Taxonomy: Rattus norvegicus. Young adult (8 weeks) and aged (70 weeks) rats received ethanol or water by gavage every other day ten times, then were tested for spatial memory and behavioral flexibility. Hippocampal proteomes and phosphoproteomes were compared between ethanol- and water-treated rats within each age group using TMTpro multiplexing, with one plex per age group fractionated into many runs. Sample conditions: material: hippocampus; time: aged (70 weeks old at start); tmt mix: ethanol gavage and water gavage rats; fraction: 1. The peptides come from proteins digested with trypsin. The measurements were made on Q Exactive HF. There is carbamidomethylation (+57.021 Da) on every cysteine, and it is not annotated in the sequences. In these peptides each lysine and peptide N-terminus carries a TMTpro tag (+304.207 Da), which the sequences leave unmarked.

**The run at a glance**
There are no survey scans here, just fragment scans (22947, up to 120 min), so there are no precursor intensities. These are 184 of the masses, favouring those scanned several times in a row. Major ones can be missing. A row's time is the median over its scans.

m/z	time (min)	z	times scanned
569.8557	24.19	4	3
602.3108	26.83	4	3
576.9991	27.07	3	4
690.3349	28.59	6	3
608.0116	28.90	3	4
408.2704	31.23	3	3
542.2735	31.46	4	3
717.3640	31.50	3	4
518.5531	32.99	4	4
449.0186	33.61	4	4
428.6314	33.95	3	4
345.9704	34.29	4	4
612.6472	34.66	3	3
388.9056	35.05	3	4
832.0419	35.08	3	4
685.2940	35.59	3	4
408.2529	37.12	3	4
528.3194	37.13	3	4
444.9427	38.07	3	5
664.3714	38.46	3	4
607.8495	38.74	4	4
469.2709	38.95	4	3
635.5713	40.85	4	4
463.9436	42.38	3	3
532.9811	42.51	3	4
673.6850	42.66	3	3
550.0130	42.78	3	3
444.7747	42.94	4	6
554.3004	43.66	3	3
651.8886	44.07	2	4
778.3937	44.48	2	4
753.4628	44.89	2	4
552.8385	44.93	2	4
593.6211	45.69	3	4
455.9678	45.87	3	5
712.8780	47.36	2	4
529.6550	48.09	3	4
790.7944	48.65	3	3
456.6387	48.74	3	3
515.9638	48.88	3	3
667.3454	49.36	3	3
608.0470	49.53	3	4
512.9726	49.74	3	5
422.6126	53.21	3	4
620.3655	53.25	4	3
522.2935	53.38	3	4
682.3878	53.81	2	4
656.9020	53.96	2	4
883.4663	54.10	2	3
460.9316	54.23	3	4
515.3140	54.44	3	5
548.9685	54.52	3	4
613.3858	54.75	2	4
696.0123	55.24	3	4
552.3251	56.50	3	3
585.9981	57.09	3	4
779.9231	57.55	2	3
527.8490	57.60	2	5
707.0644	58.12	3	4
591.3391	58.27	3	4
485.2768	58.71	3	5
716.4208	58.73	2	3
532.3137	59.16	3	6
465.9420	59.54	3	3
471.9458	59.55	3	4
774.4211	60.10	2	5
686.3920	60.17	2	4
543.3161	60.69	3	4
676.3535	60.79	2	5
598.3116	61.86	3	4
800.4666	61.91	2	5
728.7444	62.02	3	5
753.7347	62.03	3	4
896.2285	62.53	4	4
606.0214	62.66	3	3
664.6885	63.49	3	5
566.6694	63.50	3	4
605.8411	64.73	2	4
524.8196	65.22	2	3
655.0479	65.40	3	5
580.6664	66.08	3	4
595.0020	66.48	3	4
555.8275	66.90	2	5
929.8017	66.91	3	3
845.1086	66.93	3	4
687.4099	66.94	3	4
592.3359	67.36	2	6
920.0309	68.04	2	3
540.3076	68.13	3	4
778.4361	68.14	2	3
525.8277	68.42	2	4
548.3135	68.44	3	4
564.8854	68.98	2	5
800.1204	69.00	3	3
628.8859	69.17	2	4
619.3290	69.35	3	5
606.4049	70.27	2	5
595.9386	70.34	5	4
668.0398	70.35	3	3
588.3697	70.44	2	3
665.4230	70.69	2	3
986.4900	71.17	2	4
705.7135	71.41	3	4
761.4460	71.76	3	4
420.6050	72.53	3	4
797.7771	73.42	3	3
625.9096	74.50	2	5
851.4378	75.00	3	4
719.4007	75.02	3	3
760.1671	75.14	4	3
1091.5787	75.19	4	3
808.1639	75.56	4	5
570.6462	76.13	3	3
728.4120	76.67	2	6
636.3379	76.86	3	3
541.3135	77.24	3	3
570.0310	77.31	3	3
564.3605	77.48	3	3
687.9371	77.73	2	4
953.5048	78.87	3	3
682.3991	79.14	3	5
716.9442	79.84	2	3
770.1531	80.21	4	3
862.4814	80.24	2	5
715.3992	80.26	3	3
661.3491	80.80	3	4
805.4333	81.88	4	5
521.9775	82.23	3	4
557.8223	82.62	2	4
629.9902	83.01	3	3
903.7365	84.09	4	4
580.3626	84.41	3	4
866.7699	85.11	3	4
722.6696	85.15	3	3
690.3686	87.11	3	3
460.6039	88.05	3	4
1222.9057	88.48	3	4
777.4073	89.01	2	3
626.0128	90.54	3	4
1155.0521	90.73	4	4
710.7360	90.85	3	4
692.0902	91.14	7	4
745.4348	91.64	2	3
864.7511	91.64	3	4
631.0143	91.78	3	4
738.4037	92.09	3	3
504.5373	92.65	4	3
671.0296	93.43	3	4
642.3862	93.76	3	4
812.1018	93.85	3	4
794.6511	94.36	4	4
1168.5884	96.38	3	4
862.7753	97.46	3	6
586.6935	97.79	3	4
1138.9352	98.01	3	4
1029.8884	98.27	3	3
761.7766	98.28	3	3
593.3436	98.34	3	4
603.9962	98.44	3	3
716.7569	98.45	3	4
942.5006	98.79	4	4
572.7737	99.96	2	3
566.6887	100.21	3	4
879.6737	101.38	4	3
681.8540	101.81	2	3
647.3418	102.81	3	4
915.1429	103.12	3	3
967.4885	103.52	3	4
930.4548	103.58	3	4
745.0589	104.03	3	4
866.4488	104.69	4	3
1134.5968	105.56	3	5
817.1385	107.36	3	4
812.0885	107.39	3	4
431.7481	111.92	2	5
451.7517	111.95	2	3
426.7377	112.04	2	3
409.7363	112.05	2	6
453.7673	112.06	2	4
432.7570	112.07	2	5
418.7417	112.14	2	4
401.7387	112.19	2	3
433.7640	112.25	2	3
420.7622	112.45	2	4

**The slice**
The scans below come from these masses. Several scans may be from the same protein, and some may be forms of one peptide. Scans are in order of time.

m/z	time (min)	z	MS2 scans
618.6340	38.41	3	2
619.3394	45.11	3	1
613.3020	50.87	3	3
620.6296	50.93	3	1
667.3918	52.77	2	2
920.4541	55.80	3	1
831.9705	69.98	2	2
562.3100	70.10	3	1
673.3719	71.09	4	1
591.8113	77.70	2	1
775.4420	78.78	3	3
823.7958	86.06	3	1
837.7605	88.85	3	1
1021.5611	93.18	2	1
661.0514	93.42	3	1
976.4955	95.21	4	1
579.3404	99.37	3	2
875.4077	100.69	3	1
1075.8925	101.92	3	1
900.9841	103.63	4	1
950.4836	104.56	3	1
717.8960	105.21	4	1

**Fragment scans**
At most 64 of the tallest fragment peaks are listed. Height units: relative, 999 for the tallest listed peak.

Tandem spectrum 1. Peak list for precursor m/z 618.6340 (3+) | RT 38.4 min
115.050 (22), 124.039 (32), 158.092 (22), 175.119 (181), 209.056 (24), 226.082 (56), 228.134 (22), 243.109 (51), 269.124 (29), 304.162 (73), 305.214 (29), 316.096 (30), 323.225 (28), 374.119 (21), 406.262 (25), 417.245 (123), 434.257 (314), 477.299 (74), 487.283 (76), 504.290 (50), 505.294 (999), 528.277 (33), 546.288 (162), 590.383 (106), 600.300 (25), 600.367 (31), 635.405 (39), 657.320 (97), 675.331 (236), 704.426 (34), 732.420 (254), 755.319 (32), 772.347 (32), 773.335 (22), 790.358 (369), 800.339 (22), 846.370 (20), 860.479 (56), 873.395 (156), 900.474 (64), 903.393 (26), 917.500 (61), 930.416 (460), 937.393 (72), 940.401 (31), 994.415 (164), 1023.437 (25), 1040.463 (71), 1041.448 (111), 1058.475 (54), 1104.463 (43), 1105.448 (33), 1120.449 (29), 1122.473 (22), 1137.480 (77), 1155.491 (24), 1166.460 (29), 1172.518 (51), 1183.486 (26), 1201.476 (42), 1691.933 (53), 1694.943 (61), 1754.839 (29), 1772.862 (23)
Best hit: EAINQGM(+15.99)DEELER (confident)
Peak assignments: 158.092 [y1-NH3], 175.119 [y1], 228.134 [internal-IN], 243.109 [internal-NQ], 304.162 [y2], 305.214 [whole tag], 374.119 [internal-DEE], 406.262 [a1], 417.245 [y3], 434.257 [b1], 477.299 [a2], 487.283 [b2-H2O], 505.294 [b2], 528.277 [y4-H2O], 546.288 [y4], 590.383 [a3], 600.367 [b3-H2O], 657.320 [y5-H2O], 675.331 [y5], 704.426 [a4], 732.420 [b4], 772.347 [y6-H2O], 773.335 [y6-NH3], 790.358 [y6], 860.479 [b5], 873.395 [y7-CH4SO], 900.474 [b6-NH3], 917.500 [b6], 930.416 [y8-CH4SO], 937.393 [y7], 994.415 [y8], 1058.475 [y9-CH4SO], 1104.463 [y9-H2O], 1105.448 [y9-NH3], 1122.473 [y9], 1172.518 [y10-CH4SO]

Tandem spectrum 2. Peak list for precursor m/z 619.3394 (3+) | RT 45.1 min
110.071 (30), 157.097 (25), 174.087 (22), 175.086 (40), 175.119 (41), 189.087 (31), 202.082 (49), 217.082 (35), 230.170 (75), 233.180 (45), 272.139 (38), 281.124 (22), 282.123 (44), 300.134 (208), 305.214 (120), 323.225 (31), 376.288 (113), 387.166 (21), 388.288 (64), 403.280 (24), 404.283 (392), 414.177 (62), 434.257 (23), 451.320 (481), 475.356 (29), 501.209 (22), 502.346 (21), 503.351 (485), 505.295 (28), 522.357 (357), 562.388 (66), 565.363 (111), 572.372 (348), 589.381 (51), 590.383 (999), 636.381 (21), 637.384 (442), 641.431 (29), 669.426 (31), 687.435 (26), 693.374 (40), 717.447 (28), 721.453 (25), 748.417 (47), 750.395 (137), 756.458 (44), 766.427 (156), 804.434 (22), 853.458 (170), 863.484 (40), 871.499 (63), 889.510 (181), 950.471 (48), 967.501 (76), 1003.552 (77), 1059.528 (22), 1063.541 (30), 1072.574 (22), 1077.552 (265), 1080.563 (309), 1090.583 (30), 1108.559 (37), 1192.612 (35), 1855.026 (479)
Best hit: VVSPW(+15.99)NSEDAK (likely)
Peak assignments: 174.087 [internal-NS-CO], 189.087 [internal-SE-CO], 202.082 [internal-NS], 217.082 [internal-SE], 272.139 [internal-PW(+15.99)-CO], 300.134 [internal-PW(+15.99)], 305.214 [whole tag], 376.288 [a1], 387.166 [internal-SPW(+15.99)], 404.283 [b1], 414.177 [internal-PW(+15.99)N], 451.320 [y1], 475.356 [a2], 501.209 [internal-SPW(+15.99)N], 503.351 [b2], 522.357 [y2], 562.388 [a3], 572.372 [b3-H2O], 590.383 [b3], 637.384 [y3], 669.426 [b4-H2O], 687.435 [b4], 748.417 [y4-H2O], 766.427 [y4], 853.458 [y5], 871.499 [b5-H2O], 889.510 [b5], 950.471 [y6-NH3], 967.501 [y6], 1003.552 [b6], 1072.574 [b7-H2O], 1090.583 [b7]

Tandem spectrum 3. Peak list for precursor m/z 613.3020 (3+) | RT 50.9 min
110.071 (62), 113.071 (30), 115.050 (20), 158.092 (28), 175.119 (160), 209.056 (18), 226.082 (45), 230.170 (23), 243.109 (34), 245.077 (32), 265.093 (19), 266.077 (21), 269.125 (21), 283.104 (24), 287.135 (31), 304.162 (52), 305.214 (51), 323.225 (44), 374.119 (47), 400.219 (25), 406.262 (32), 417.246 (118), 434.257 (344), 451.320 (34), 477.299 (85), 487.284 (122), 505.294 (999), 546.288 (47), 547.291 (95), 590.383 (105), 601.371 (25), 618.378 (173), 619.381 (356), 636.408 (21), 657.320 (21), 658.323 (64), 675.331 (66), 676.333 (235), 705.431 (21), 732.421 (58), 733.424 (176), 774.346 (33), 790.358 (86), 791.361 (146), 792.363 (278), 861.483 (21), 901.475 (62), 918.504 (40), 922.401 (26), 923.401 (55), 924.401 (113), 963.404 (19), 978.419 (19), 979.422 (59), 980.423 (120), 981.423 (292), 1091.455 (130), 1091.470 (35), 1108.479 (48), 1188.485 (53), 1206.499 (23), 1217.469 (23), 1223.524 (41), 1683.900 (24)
Compared with scan 1, the neutral mass is about 16.00 Da lighter. Shared peaks include scan 1's b2, b4, y1, y2, y3, y4, y5 and y6. Moved by the same mass: that scan's y8 to 978.419.
Best hit: EAINQGMDEELER (confident)
Peak assignments: 158.092 [y1-NH3], 175.119 [y1], 243.109 [internal-NQ], 245.077 [internal-DE], 287.135 [y2-NH3], 304.162 [y2], 305.214 [whole tag], 374.119 [internal-DEE], 400.219 [y3-NH3], 406.262 [a1], 417.246 [y3], 434.257 [b1], 477.299 [a2], 487.284 [b2-H2O], 505.294 [b2], 546.288 [y4], 590.383 [a3], 618.378 [b3], 657.320 [y5-H2O], 675.331 [y5], 732.421 [b4], 790.358 [y6], 978.419 [y8]

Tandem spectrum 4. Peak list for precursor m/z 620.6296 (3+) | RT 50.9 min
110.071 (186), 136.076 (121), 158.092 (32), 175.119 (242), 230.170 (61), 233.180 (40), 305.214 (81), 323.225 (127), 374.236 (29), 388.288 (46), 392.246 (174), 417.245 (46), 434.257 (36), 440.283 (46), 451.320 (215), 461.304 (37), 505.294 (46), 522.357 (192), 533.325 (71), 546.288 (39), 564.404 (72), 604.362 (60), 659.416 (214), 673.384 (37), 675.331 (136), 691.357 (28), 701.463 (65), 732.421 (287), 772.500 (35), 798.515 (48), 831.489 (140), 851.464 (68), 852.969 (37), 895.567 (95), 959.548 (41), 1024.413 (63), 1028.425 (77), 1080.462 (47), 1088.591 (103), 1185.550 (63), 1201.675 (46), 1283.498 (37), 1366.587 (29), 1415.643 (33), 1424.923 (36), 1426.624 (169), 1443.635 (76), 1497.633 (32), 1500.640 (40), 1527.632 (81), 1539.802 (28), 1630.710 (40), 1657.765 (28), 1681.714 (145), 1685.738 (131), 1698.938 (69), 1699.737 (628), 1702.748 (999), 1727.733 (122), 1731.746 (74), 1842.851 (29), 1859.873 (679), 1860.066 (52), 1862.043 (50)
Compared with scan 3, this peptide measures about 21.98 Da heavier. Recurring here: that scan's b1, b2, b4, y1, y3, y4 and y5.
Best hit: EAINQGMDEELER plus a sodium ion in place of a proton (+21.982 Da), site not determined (probable)
Peak assignments: 158.092 [y1-NH3], 175.119 [y1], 305.214 [whole tag], 417.245 [y3], 434.257 [b1], 505.294 [b2], 546.288 [y4], 675.331 [y5], 732.421 [b4], 1185.550 [b8], 1415.643 [a10], 1426.624 [y12], 1443.635 [b10], 1859.873 [prec]

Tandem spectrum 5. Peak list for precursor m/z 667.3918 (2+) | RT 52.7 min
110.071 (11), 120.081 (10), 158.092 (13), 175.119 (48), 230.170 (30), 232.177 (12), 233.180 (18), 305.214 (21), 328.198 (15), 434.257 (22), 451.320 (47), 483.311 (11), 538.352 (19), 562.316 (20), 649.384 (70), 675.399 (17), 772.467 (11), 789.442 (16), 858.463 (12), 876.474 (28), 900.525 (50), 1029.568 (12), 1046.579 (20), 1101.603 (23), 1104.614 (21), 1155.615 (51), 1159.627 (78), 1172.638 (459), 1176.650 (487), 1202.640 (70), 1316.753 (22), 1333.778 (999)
Best hit: EQLNSIGLR (probable)
Peak assignments: 158.092 [y1-NH3], 175.119 [y1], 305.214 [whole tag], 328.198 [y3-NH3], 434.257 [b1], 562.316 [b2], 675.399 [b3], 772.467 [y7], 789.442 [b4], 858.463 [b5-H2O], 876.474 [b5], 900.525 [y8], 1046.579 [b7], 1333.778 [prec]

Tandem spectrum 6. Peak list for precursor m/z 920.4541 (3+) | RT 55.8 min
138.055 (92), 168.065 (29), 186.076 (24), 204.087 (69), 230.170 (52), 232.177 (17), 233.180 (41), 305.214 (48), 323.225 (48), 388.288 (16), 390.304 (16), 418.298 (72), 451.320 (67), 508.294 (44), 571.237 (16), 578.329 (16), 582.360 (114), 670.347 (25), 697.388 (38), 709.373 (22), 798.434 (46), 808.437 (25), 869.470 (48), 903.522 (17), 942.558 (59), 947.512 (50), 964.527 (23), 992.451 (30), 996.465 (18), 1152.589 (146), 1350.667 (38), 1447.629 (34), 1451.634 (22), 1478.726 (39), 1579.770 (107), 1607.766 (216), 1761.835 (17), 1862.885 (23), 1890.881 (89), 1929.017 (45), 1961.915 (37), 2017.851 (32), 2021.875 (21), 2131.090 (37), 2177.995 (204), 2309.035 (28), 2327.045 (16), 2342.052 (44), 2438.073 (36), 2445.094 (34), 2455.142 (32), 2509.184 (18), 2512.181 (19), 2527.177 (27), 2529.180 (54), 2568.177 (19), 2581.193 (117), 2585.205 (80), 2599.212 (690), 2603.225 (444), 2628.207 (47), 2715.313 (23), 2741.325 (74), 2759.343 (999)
Best hit: LCMVRPCEQEPGEATDMK (confident)
Peak assignments: 305.214 [whole tag], 390.304 [a1], 418.298 [b1], 451.320 [y1], 571.237 [internal-PGEATD], 578.329 [b2], 582.360 [y2], 697.388 [y3], 709.373 [b3], 798.434 [y4], 808.437 [b4], 869.470 [y5], 947.512 [b5-NH3], 1152.589 [y8], 1350.667 [b8], 1478.726 [b9], 1579.770 [a10], 1607.766 [b10], 1761.835 [b12], 1862.885 [a13], 1890.881 [b13], 1961.915 [b14], 2177.995 [b16], 2309.035 [b17], 2342.052 [y17], 2759.343 [prec]

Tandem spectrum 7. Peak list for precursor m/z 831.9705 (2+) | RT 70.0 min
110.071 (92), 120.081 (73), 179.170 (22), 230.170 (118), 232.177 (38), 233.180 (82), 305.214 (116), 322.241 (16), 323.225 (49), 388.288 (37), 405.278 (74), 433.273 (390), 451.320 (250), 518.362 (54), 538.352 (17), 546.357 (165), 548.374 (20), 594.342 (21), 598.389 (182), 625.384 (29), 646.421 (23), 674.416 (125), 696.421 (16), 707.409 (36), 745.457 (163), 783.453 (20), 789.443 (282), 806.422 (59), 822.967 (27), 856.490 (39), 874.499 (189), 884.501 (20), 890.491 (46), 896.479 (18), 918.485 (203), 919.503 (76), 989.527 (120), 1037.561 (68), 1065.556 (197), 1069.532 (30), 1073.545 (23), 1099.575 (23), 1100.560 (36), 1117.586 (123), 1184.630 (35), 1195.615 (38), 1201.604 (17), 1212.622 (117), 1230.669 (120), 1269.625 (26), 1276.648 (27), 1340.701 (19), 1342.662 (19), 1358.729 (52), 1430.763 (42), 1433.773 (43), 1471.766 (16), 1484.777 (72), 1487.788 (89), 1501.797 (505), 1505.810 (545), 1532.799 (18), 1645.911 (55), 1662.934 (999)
Best hit: QIQDEFFK (confident)
Peak assignments: 120.081 [immonium F], 305.214 [whole tag], 405.278 [a1], 433.273 [b1], 451.320 [y1], 518.362 [a2], 546.357 [b2], 598.389 [y2], 646.421 [a3], 674.416 [b3], 745.457 [y3], 789.443 [b4], 822.967 [prec-H2O^2], 856.490 [y4-H2O], 874.499 [y4], 890.491 [a5], 918.485 [b5], 989.527 [y5], 1037.561 [a6], 1065.556 [b6], 1099.575 [y6-H2O], 1100.560 [y6-NH3], 1117.586 [y6], 1184.630 [a7], 1212.622 [b7], 1230.669 [y7], 1662.934 [prec]

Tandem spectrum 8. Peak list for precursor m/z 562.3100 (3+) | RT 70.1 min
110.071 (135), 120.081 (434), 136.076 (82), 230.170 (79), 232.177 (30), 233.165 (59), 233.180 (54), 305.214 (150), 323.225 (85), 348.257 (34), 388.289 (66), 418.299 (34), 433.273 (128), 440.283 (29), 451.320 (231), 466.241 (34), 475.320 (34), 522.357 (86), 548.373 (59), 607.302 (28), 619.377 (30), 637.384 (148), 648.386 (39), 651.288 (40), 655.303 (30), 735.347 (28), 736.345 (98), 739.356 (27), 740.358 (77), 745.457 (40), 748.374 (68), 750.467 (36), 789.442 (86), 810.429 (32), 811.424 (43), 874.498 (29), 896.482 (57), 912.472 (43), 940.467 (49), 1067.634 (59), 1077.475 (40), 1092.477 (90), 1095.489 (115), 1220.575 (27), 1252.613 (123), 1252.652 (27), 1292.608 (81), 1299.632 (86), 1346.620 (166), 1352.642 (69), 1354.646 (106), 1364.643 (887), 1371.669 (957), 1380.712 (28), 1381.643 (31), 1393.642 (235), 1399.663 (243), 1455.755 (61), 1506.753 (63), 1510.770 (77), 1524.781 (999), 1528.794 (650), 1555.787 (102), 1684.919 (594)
Best hit: QIQDEFFK with a sodium ion in place of a proton (+21.982 Da) (unlocalised) (possible)
Peak assignments: 120.081 [immonium F], 305.214 [whole tag], 433.273 [b1], 451.320 [y1], 745.457 [y3], 789.442 [b4], 896.482 [y4], 912.472 [a5], 940.467 [b5], 1252.652 [y7], 1684.919 [prec]

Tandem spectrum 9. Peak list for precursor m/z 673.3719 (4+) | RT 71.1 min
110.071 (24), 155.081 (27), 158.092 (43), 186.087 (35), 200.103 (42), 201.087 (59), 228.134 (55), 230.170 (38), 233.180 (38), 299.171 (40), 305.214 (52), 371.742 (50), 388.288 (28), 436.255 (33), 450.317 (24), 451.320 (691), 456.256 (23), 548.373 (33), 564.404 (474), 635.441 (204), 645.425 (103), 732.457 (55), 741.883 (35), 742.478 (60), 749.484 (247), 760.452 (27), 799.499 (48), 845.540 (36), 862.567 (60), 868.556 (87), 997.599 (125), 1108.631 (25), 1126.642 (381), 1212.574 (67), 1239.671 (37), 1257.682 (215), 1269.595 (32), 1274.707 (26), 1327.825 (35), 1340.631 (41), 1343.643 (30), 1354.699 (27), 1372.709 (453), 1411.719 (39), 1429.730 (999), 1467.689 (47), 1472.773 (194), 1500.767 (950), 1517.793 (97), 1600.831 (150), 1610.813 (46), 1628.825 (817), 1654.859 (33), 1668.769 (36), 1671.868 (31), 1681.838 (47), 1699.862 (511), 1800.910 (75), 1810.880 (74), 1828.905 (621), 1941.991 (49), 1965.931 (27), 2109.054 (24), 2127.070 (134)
Best hit: MKEEMDGAQAELNALK (confident)
Peak assignments: 158.092 [internal-NA-CO], 186.087 [internal-NA], 200.103 [internal-AQ], 201.087 [internal-AE], 228.134 [internal-LN], 299.171 [internal-LNA], 305.214 [whole tag], 436.255 [b1], 451.320 [y1], 564.404 [y2], 635.441 [y3], 732.457 [y4-NH3], 741.883 [b8-H2O^2], 749.484 [y4], 845.540 [y5-NH3], 862.567 [y5], 868.556 [b2], 997.599 [b3], 1108.631 [b4-H2O], 1126.642 [b4], 1239.671 [b5-H2O], 1257.682 [b5], 1354.699 [b6-H2O], 1372.709 [b6], 1411.719 [b7-H2O], 1429.730 [b7], 1472.773 [a8], 1500.767 [b8], 1600.831 [a9], 1610.813 [b9-H2O], 1628.825 [b9], 1671.868 [a10], 1681.838 [b10-H2O], 1699.862 [b10], 1800.910 [a11], 1810.880 [b11-H2O], 1828.905 [b11], 1941.991 [b12], 2109.054 [b14-H2O], 2127.070 [b14]

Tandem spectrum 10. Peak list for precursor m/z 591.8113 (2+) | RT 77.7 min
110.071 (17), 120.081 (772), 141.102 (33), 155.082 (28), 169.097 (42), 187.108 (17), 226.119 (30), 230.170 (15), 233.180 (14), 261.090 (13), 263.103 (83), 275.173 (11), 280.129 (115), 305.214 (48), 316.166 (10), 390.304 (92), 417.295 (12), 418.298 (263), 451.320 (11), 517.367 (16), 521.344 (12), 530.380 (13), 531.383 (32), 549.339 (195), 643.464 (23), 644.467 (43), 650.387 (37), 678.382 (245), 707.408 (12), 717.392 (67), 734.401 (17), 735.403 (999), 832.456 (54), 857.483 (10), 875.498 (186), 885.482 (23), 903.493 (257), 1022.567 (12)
Best hit: IMEGPAFN (confident)
Peak assignments: 120.081 [immonium F], 141.102 [internal-PA-CO], 155.082 [internal-GP], 169.097 [internal-PA], 226.119 [internal-GPA], 261.090 [internal-ME], 263.103 [y2-NH3], 280.129 [y2], 305.214 [whole tag], 316.166 [internal-PAF], 390.304 [a1], 418.298 [b1], 521.344 [a2], 549.339 [b2], 650.387 [a3], 678.382 [b3], 707.408 [a4], 717.392 [b4-H2O], 735.403 [b4], 832.456 [b5], 875.498 [a6], 885.482 [b6-H2O], 903.493 [b6]

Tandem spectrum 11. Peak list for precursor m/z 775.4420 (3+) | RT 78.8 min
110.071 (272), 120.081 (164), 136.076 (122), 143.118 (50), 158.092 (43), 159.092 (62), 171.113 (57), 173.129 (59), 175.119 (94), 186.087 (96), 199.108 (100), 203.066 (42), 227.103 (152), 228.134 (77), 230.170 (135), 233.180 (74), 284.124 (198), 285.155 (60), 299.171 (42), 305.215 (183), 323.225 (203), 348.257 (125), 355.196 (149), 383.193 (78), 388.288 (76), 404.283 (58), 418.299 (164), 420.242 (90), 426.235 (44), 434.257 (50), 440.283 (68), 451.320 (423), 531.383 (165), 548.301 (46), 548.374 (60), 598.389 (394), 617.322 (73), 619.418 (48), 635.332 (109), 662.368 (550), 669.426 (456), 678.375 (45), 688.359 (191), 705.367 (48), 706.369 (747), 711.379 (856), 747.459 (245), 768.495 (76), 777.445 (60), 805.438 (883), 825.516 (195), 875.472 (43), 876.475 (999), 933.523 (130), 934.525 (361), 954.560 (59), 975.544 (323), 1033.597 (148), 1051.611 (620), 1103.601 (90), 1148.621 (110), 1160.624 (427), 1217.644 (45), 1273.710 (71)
Best hit: DQSAVAVQGLPEGVAFK (confident)
Peak assignments: 120.081 [immonium F], 143.118 [internal-AV-CO], 158.092 [internal-QG-CO], 171.113 [internal-AV], 186.087 [internal-QG], 199.108 [internal-PE-CO], 227.103 [internal-PE], 228.134 [internal-VQ], 284.124 [internal-PEG], 285.155 [internal-VQG], 299.171 [internal-AVQ], 305.215 [whole tag], 383.193 [internal-PEGV], 420.242 [b1], 451.320 [y1], 548.301 [b2], 598.389 [y2], 617.322 [b3-H2O], 635.332 [b3], 669.426 [y3], 678.375 [a4], 688.359 [b4-H2O], 706.369 [b4], 768.495 [y4], 777.445 [a5], 805.438 [b5], 825.516 [y5], 876.475 [b6], 954.560 [y6], 975.544 [b7], 1033.597 [y7-H2O], 1051.611 [y7], 1103.601 [b8], 1160.624 [b9], 1273.710 [b10]

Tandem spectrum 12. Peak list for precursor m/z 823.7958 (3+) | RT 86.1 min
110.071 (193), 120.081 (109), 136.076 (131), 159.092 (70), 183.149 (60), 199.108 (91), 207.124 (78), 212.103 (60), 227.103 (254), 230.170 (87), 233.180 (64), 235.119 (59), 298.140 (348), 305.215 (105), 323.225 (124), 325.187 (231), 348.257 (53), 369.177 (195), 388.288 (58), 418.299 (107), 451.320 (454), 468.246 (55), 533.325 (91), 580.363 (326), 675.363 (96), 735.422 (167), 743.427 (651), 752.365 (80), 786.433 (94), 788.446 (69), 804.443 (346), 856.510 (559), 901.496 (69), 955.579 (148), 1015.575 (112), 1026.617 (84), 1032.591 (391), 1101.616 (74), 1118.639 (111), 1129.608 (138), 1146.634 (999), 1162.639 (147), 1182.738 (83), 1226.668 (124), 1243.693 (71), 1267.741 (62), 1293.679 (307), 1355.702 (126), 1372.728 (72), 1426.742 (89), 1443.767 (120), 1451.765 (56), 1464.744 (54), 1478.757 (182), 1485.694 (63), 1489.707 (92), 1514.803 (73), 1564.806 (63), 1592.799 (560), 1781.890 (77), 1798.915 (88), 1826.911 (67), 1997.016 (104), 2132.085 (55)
Best hit: IDTTSPLNPEAAVLYEK (confident)
Peak assignments: 136.076 [immonium Y], 199.108 [internal-PE-CO], 212.103 [internal-NP], 227.103 [internal-PE], 298.140 [internal-PEA], 305.215 [whole tag], 325.187 [internal-PLN], 369.177 [internal-PEAA], 418.299 [b1], 451.320 [y1], 468.246 [internal-PEAAV], 533.325 [b2], 580.363 [y2], 735.422 [b4], 743.427 [y3], 804.443 [b5-H2O], 856.510 [y4], 901.496 [b6-H2O], 955.579 [y5], 1026.617 [y6], 1032.591 [b7], 1118.639 [a8], 1129.608 [b8-NH3], 1146.634 [b8], 1226.668 [b9-NH3], 1243.693 [b9], 1355.702 [b10-NH3], 1372.728 [b10], 1426.742 [b11-NH3], 1443.767 [b11], 1514.803 [b12]

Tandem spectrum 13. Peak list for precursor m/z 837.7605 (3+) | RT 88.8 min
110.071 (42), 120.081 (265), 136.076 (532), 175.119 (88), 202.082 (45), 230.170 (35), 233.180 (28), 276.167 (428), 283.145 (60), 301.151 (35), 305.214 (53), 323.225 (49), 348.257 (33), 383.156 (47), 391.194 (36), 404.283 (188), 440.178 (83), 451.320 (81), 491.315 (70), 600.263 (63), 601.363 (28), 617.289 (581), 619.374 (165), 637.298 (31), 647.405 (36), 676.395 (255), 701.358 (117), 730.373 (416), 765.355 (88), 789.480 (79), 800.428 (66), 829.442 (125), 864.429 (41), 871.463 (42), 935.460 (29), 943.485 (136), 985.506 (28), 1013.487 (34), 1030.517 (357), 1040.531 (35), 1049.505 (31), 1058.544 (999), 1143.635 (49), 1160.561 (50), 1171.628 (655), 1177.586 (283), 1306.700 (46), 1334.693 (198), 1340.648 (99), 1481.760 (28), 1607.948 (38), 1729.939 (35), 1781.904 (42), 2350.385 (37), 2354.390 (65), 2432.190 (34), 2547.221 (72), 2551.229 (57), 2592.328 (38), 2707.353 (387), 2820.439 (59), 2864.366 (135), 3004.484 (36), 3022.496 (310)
Best hit: VSQGLN(-17.03)GDLYFSNVLPEDTR (likely)
Peak assignments: 120.081 [immonium F], 136.076 [immonium Y], 175.119 [y1], 202.082 [internal-SN], 276.167 [y2], 301.151 [internal-SNV], 305.214 [whole tag], 383.156 [internal-LN(-17.03)GD], 391.194 [y3], 404.283 [b1], 491.315 [b2], 600.263 [y5-NH3], 601.363 [b3-H2O], 617.289 [y5], 619.374 [b3], 676.395 [b4], 730.373 [y6], 789.480 [b5], 829.442 [y7], 943.485 [y8], 1013.487 [y9-NH3], 1030.517 [y9], 1040.531 [b8-H2O], 1058.544 [b8], 1143.635 [a9], 1160.561 [y10-NH3], 1171.628 [b9], 1177.586 [y10], 1306.700 [a10], 1334.693 [b10], 1340.648 [y11], 1481.760 [b11], 1781.904 [b14]

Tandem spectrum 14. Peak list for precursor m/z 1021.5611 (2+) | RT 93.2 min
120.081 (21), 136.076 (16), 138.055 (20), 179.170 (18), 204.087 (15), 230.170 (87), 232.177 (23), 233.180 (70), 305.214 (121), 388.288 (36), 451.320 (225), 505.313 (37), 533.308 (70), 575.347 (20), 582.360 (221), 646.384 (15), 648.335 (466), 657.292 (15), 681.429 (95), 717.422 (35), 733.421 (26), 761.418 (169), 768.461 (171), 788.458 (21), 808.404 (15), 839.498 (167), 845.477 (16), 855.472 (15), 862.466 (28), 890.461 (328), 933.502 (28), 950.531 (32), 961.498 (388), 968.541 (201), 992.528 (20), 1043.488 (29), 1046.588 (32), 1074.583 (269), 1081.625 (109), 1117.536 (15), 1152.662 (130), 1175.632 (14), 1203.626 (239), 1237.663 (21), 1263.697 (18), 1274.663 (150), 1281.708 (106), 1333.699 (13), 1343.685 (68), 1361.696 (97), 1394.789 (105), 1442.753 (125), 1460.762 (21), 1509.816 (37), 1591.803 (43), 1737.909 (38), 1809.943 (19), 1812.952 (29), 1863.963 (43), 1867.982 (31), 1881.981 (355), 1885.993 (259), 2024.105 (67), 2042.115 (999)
Best hit: PMDIEAIEASVMK (confident)
Peak assignments: 305.214 [whole tag], 451.320 [y1], 505.313 [a2], 533.308 [b2], 582.360 [y2], 648.335 [b3], 681.429 [y3], 733.421 [a4], 761.418 [b4], 768.461 [y4], 839.498 [y5], 862.466 [a5], 890.461 [b5], 933.502 [a6], 950.531 [y6-H2O], 961.498 [b6], 968.541 [y6], 1046.588 [a7], 1074.583 [b7], 1081.625 [y7], 1152.662 [y8], 1175.632 [a8], 1203.626 [b8], 1263.697 [y9-H2O], 1274.663 [b9], 1281.708 [y9], 1333.699 [a10], 1343.685 [b10-H2O], 1361.696 [b10], 1394.789 [y10], 1442.753 [b11-H2O], 1460.762 [b11], 1509.816 [y11], 1591.803 [b12], 2042.115 [prec]

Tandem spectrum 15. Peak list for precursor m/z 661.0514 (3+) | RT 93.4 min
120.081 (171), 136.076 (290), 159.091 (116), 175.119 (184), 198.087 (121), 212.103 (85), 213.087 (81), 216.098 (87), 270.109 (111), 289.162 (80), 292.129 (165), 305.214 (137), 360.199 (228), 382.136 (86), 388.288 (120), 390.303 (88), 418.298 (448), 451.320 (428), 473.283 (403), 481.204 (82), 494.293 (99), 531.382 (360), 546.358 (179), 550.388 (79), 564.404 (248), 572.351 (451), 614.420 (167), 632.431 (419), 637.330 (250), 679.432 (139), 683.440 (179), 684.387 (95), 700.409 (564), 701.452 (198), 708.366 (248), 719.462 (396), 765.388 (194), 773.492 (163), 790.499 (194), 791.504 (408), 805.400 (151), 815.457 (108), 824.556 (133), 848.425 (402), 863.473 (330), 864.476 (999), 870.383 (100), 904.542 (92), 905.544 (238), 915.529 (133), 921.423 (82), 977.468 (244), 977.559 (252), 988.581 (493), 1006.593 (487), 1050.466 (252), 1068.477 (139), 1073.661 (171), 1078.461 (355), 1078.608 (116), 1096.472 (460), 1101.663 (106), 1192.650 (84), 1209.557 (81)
Best hit: ILTSANTLYQVIANR (confident)
Peak assignments: 136.076 [immonium Y], 175.119 [y1], 289.162 [y2], 305.214 [whole tag], 360.199 [y3], 390.303 [a1], 418.298 [b1], 473.283 [y4], 531.382 [b2], 572.351 [y5], 614.420 [b3-H2O], 632.431 [b3], 700.409 [y6], 701.452 [b4-H2O], 719.462 [b4], 790.499 [b5], 863.473 [y7], 904.542 [b6]

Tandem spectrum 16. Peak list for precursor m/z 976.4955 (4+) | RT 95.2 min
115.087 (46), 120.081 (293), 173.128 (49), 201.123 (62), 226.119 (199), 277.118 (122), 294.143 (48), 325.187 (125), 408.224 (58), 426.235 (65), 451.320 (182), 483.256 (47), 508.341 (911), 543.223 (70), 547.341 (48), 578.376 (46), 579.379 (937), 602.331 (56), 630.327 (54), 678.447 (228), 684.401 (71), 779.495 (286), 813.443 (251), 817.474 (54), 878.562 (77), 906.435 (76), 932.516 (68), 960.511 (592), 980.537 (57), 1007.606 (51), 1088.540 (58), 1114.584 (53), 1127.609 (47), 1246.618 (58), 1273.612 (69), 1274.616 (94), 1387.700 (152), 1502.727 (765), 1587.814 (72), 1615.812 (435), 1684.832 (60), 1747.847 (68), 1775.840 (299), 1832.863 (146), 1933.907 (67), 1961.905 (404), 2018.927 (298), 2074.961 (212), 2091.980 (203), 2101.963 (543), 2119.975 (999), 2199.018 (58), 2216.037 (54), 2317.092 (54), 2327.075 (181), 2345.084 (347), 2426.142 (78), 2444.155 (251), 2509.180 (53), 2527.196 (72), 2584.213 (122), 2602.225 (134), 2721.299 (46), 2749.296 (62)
Best hit: LEHEFPGCLDICGEGTPQVTGFFEVTVAGK (confident)
Peak assignments: 120.081 [immonium F], 173.128 [internal-VT-CO], 201.123 [internal-VT], 226.119 [internal-PQ], 277.118 [internal-EF], 325.187 [internal-PQV], 426.235 [internal-TPQV], 451.320 [y1], 483.256 [internal-PQVTG], 508.341 [y2], 543.223 [internal-EHEF], 547.341 [b2], 579.379 [y3], 630.327 [internal-PQVTGF], 678.447 [y4], 684.401 [b3], 779.495 [y5], 813.443 [b4], 878.562 [y6], 932.516 [a5], 960.511 [b5], 1007.606 [y7], 1114.584 [b7], 1246.618 [a8], 1274.616 [b8], 1387.700 [b9], 1502.727 [b10], 1587.814 [a11], 1615.812 [b11], 1747.847 [a12], 1775.840 [b12], 1832.863 [b13], 1933.907 [a14], 1961.905 [b14], 2018.927 [b15], 2091.980 [a16], 2101.963 [b16-H2O], 2119.975 [b16], 2199.018 [b17-H2O], 2317.092 [a18], 2327.075 [b18-H2O], 2345.084 [b18], 2426.142 [b19-H2O], 2444.155 [b19], 2527.196 [b20-H2O], 2584.213 [b21-H2O], 2602.225 [b21], 2721.299 [a22], 2749.296 [b22]

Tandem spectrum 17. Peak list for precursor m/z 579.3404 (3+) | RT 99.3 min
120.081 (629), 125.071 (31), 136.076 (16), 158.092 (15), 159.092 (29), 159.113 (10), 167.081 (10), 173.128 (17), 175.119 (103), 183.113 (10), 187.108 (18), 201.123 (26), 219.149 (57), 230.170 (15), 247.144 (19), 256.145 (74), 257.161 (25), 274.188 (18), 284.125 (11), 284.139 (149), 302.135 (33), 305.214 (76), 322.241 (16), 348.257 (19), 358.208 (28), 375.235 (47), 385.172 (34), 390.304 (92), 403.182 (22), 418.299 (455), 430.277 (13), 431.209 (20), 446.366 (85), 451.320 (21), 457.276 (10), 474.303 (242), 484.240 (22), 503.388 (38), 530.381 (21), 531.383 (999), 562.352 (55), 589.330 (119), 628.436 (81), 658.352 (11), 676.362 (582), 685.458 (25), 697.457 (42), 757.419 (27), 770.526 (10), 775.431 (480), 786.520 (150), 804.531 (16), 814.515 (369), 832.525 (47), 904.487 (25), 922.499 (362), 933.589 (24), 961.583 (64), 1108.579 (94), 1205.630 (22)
Best hit: IIPWFVSDVTVR (confident)
Peak assignments: 120.081 [immonium F], 158.092 [y1-NH3], 159.092 [immonium W], 159.113 [internal-VS-CO], 173.128 [internal-VT-CO], 175.119 [y1], 183.113 [internal-VT-H2O], 187.108 [internal-VS], 201.123 [internal-VT], 219.149 [internal-FV-CO], 247.144 [internal-FV], 256.145 [internal-PW-CO], 257.161 [y2-NH3], 274.188 [y2], 284.125 [internal-VSD-H2O], 284.139 [internal-PW], 302.135 [internal-VSD], 305.214 [whole tag], 358.208 [y3-NH3], 375.235 [y3], 390.304 [a1], 403.182 [internal-SDVT], 418.299 [b1], 431.209 [internal-PWF], 457.276 [y4-NH3], 474.303 [y4], 503.388 [a2], 531.383 [b2], 589.330 [y5], 628.436 [b3], 658.352 [y6-H2O], 676.362 [y6], 757.419 [y7-H2O], 775.431 [y7], 786.520 [a4], 814.515 [b4], 904.487 [y8-H2O], 922.499 [y8], 933.589 [a5], 961.583 [b5], 1108.579 [y9], 1205.630 [y10]

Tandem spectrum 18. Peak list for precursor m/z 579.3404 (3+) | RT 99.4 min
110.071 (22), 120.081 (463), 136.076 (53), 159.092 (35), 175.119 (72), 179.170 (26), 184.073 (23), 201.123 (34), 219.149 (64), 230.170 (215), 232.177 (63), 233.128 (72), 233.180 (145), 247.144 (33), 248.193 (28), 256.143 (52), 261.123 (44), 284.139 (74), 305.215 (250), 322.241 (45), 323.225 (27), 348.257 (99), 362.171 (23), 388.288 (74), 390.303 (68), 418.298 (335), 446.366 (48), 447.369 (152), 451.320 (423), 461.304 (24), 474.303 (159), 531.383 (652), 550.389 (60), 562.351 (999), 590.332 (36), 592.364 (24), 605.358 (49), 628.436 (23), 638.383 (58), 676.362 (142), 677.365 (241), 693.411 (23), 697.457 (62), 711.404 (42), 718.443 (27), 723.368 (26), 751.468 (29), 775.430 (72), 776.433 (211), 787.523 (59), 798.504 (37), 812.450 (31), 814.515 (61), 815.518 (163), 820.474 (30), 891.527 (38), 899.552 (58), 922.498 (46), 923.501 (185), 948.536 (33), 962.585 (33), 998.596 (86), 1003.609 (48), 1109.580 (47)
Same precursor as scan 17 and at about the same time. Recurring here: that scan's b2, b3, b4, y1, y4, y6, y7 and y8.
Best hit: IIPWFVSDVTVR (confident)
Peak assignments: 120.081 [immonium F], 159.092 [immonium W], 175.119 [y1], 305.215 [whole tag], 390.303 [a1], 418.298 [b1], 474.303 [y4], 531.383 [b2], 628.436 [b3], 676.362 [y6], 775.430 [y7], 814.515 [b4], 922.498 [y8]

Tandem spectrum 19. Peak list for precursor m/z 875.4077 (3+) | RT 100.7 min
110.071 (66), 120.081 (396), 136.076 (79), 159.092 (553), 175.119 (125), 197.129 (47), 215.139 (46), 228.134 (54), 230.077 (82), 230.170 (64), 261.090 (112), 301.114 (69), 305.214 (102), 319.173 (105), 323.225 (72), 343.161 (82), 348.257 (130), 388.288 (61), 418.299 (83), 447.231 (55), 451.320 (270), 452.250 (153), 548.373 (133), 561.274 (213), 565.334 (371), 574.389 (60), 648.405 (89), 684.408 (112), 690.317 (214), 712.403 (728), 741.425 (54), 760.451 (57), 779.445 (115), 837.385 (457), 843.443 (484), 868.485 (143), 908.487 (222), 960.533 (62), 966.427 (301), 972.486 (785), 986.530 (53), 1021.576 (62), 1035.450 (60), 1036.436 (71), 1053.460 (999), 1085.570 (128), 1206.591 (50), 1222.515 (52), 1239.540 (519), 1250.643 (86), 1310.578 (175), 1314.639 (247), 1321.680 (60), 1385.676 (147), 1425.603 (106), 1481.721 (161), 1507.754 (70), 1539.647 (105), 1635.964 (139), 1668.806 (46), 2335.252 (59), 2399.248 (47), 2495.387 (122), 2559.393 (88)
Best hit: no peptide assigned

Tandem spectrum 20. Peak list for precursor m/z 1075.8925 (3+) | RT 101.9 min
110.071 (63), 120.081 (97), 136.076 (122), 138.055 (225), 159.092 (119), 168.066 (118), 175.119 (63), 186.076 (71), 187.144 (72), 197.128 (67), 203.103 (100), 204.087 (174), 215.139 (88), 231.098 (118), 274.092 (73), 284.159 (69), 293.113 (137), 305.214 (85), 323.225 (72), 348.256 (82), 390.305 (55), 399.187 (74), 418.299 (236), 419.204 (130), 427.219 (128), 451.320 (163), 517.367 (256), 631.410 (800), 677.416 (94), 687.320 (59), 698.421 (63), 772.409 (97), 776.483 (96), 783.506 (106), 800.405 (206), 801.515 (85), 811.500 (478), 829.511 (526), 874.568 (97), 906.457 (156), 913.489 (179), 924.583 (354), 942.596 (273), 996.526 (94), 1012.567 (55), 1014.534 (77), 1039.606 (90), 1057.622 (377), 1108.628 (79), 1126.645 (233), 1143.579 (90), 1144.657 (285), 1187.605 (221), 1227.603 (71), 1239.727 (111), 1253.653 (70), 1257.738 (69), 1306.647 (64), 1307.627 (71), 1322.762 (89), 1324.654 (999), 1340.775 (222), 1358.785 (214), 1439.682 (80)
Best hit: IVNPTLDSLTLEWDPPSHPNGILTEY (confident)
Peak assignments: 110.071 [immonium H], 136.076 [immonium Y], 159.092 [immonium W], 187.144 [internal-TL-CO], 197.128 [internal-TL-H2O], 203.103 [internal-TE-CO], 215.139 [internal-TL], 231.098 [internal-TE], 293.113 [y2-H2O], 305.214 [whole tag], 390.305 [a1], 418.299 [b1], 419.204 [internal-PPSH], 427.219 [internal-PTLD], 517.367 [b2], 631.410 [b3], 801.515 [a5], 811.500 [b5-H2O], 829.511 [b5], 906.457 [y8], 924.583 [b6-H2O], 942.596 [b6], 1039.606 [b7-H2O], 1057.622 [b7], 1126.645 [b8-H2O], 1144.657 [b8], 1227.603 [y11], 1239.727 [b9-H2O], 1257.738 [b9], 1306.647 [y12-H2O], 1307.627 [y12-NH3], 1324.654 [y12], 1340.775 [b10-H2O], 1358.785 [b10], 1439.682 [y13]

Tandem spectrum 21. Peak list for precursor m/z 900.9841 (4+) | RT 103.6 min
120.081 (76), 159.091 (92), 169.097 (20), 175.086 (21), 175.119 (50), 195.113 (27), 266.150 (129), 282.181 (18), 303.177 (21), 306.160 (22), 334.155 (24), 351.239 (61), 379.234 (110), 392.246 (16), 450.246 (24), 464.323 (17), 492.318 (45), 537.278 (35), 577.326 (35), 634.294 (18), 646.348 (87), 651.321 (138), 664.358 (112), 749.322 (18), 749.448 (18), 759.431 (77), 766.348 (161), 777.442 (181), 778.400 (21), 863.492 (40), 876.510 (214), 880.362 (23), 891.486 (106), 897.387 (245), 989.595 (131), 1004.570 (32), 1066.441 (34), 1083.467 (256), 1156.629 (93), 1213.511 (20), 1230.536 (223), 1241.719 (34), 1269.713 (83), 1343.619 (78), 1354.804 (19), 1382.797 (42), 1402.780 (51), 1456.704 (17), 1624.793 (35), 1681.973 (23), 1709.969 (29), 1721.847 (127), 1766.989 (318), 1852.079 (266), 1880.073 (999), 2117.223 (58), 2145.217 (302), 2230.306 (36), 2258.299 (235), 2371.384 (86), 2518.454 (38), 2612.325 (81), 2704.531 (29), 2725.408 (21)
Best hit: SGQSLVLPCRPPIGLPPAIIFWMDNSFQR (confident)
Peak assignments: 120.081 [immonium F], 159.091 [immonium W], 169.097 [internal-PA], 175.119 [y1], 195.113 [internal-PP], 266.150 [internal-PPA], 282.181 [internal-PAI], 303.177 [y2], 306.160 [internal-FW-CO], 334.155 [internal-FW], 379.234 [internal-LPPA], 392.246 [b1], 450.246 [y3], 492.318 [internal-PPAII], 537.278 [y4], 577.326 [b3], 634.294 [y5-NH3], 646.348 [b4-H2O], 651.321 [y5], 664.358 [b4], 749.322 [y6-NH3], 749.448 [a5], 759.431 [b5-H2O], 766.348 [y6], 777.442 [b5], 876.510 [b6], 880.362 [y7-NH3], 897.387 [y7], 989.595 [b7], 1066.441 [y8-NH3], 1083.467 [y8], 1213.511 [y9-NH3], 1230.536 [y9], 1343.619 [y10], 1402.780 [b10], 1456.704 [y11], 1624.793 [y13], 1681.973 [a13], 1709.969 [b13], 1721.847 [y14], 1766.989 [b14], 1852.079 [a15], 1880.073 [b15], 2117.223 [a18], 2145.217 [b18], 2230.306 [a19], 2258.299 [b19], 2371.384 [b20], 2518.454 [b21], 2612.325 [y22], 2704.531 [b22], 2725.408 [y23]

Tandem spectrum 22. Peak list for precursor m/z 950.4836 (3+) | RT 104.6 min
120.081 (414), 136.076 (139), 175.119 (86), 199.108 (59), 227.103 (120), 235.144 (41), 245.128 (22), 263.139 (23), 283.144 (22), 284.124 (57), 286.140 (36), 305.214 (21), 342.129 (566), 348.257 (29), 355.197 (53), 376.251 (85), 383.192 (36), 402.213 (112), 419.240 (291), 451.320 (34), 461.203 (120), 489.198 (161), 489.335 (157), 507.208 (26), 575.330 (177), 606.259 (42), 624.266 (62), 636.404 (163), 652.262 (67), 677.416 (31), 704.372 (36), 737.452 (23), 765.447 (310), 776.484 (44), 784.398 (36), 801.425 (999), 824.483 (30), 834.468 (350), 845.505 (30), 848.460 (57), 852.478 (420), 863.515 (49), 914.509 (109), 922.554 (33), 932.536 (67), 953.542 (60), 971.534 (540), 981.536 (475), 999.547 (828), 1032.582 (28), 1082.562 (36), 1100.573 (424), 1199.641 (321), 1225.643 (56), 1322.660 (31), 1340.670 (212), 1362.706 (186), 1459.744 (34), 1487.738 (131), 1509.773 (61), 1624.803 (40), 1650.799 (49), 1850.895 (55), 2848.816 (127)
Best hit: ALFESFPEDFYVEGLPEGVPFR (confident)
Peak assignments: 120.081 [immonium F], 136.076 [immonium Y], 175.119 [y1], 199.108 [internal-PE-CO], 227.103 [internal-PE], 235.144 [internal-YV-CO], 245.128 [internal-FP], 263.139 [internal-YV], 284.124 [internal-PEG], 286.140 [internal-VEG], 305.214 [whole tag], 342.129 [internal-PED], 348.257 [a1], 376.251 [b1], 383.192 [internal-PEGV], 402.213 [y3-NH3], 419.240 [y3], 461.203 [internal-ESFP], 489.198 [internal-FPED], 489.335 [b2], 575.330 [y5], 636.404 [b3], 652.262 [internal-PEDFY], 704.372 [y6], 737.452 [a4], 765.447 [b4], 784.398 [y7-NH3], 801.425 [y7], 824.483 [a5], 834.468 [b5-H2O], 852.478 [b5], 914.509 [y8], 971.534 [y9], 981.536 [b6-H2O], 999.547 [b6], 1082.562 [y10-H2O], 1100.573 [y10], 1199.641 [y11], 1225.643 [b8], 1322.660 [b9-H2O], 1340.670 [b9], 1362.706 [y12], 1459.744 [a10], 1487.738 [b10], 1509.773 [y13], 1624.803 [y14], 1650.799 [b11], 1850.895 [y16]

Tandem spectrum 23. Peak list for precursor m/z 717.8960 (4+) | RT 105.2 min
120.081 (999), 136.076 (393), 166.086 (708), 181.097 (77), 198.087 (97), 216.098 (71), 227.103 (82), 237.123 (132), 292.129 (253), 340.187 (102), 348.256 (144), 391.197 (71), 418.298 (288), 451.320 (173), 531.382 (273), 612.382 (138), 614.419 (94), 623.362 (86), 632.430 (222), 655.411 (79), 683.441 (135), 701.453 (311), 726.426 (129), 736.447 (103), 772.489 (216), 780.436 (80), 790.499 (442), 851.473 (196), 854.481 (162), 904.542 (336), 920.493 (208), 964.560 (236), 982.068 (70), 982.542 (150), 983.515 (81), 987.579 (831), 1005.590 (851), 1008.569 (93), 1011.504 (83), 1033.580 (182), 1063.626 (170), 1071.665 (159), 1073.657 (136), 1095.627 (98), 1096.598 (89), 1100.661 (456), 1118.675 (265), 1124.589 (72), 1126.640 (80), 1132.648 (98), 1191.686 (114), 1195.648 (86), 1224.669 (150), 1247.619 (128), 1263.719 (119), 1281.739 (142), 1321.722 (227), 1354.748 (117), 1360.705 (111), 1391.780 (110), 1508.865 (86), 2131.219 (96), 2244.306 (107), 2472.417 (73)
Compared with scan 15, this peptide measures about 887.42 Da heavier. Shared peaks include scan 15's b1, b2, b3, b5 and b6. Moved by the same mass: scan 15's y3 to 1247.619 (y11 here), y4 to 1360.705 (y12 here).
Best hit: ILTSANTLYQVIANRPALLDCAF (confident)
Peak assignments: 120.081 [immonium F], 136.076 [immonium Y], 166.086 [y1], 198.087 [internal-NT-H2O], 216.098 [internal-NT], 237.123 [y2], 292.129 [internal-YQ], 391.197 [internal-YQV], 418.298 [b1], 531.382 [b2], 614.419 [b3-H2O], 632.430 [b3], 701.453 [b4-H2O], 772.489 [b5-H2O], 790.499 [b5], 904.542 [b6], 982.068 [b15^2], 987.579 [b7-H2O], 1005.590 [b7], 1100.661 [b8-H2O], 1118.675 [b8], 1247.619 [y11], 1263.719 [b9-H2O], 1281.739 [b9], 1360.705 [y12], 1391.780 [b10-H2O], 1508.865 [b11], 2131.219 [b17], 2244.306 [b18], 2472.417 [b20]

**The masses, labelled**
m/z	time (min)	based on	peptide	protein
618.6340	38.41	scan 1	EAINQGM(+15.99)DEELER	Pdhb
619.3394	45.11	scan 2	VVSPW(+15.99)NSEDAK (uncertain)	Pdhb, if the peptide is right
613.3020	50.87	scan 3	EAINQGMDEELER	Pdhb
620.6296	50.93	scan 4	EAINQGMDEELER with a sodium ion in place of a proton (+21.982 Da); the site is not settled	Pdhb
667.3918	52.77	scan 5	EQLNSIGLR	Tbk1
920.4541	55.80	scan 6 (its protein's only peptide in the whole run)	LCMVRPCEQEPGEATDMK	Ccn3 (rests on one peptide)
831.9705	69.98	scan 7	QIQDEFFK	Armt1
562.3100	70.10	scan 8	QIQDEFFK with a sodium ion in place of a proton (+21.982 Da) (unlocalised) (only a guess)	Armt1, if the peptide is right
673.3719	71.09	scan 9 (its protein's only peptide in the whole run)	MKEEMDGAQAELNALK	Tsg101 (rests on one peptide)
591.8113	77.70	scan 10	IMEGPAFN	Pdhb
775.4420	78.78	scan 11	DQSAVAVQGLPEGVAFK	Gtf2i
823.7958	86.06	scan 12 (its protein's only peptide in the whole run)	IDTTSPLNPEAAVLYEK	Aktip (rests on one peptide)
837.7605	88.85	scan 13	VSQGLN(-17.03)GDLYFSNVLPEDTR (uncertain)	Nrcam, if the peptide is right
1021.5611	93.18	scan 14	PMDIEAIEASVMK	Pdhb
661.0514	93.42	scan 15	ILTSANTLYQVIANR	Nrcam
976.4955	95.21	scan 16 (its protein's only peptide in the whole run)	LEHEFPGCLDICGEGTPQVTGFFEVTVAGK	Selenow (rests on one peptide)
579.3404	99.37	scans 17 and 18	IIPWFVSDVTVR	Armt1
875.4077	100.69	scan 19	unknown	-
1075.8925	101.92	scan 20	IVNPTLDSLTLEWDPPSHPNGILTEY	Nrcam
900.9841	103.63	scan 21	SGQSLVLPCRPPIGLPPAIIFWMDNSFQR	Nrcam
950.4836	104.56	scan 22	ALFESFPEDFYVEGLPEGVPFR	Gtf2i
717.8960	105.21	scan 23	ILTSANTLYQVIANRPALLDCAF	Nrcam

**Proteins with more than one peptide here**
- Scans 1, 3, 4, 10 and 14: 3 peptides of Pyruvate dehydrogenase E1 component subunit beta, mitochondrial (Pdhb, P49432). These scans cover residues 37-49, 273-285 and 309-316 of its 359 residues. Scan 2 may belong here too.
- Scans 7, 17 and 18: 2 peptides of Damage-control phosphatase ARMT1 (Armt1, Q6AYT5). These scans cover residues 175-182 and 282-293 of its 439 residues. Scan 8 may belong here too.
- Scans 11 and 22: 2 peptides of General transcription factor II-I (Gtf2i, Q5U2Y1). These scans cover residues 144-160 and 741-762 of its 979 residues.
- Scans 15, 20, 21 and 23: 4 peptides of Neuronal cell adhesion molecule (Nrcam, P97686). These scans cover residues 159-187, 456-478 and 960-985 of its 1214 residues. Scan 13 may belong here too.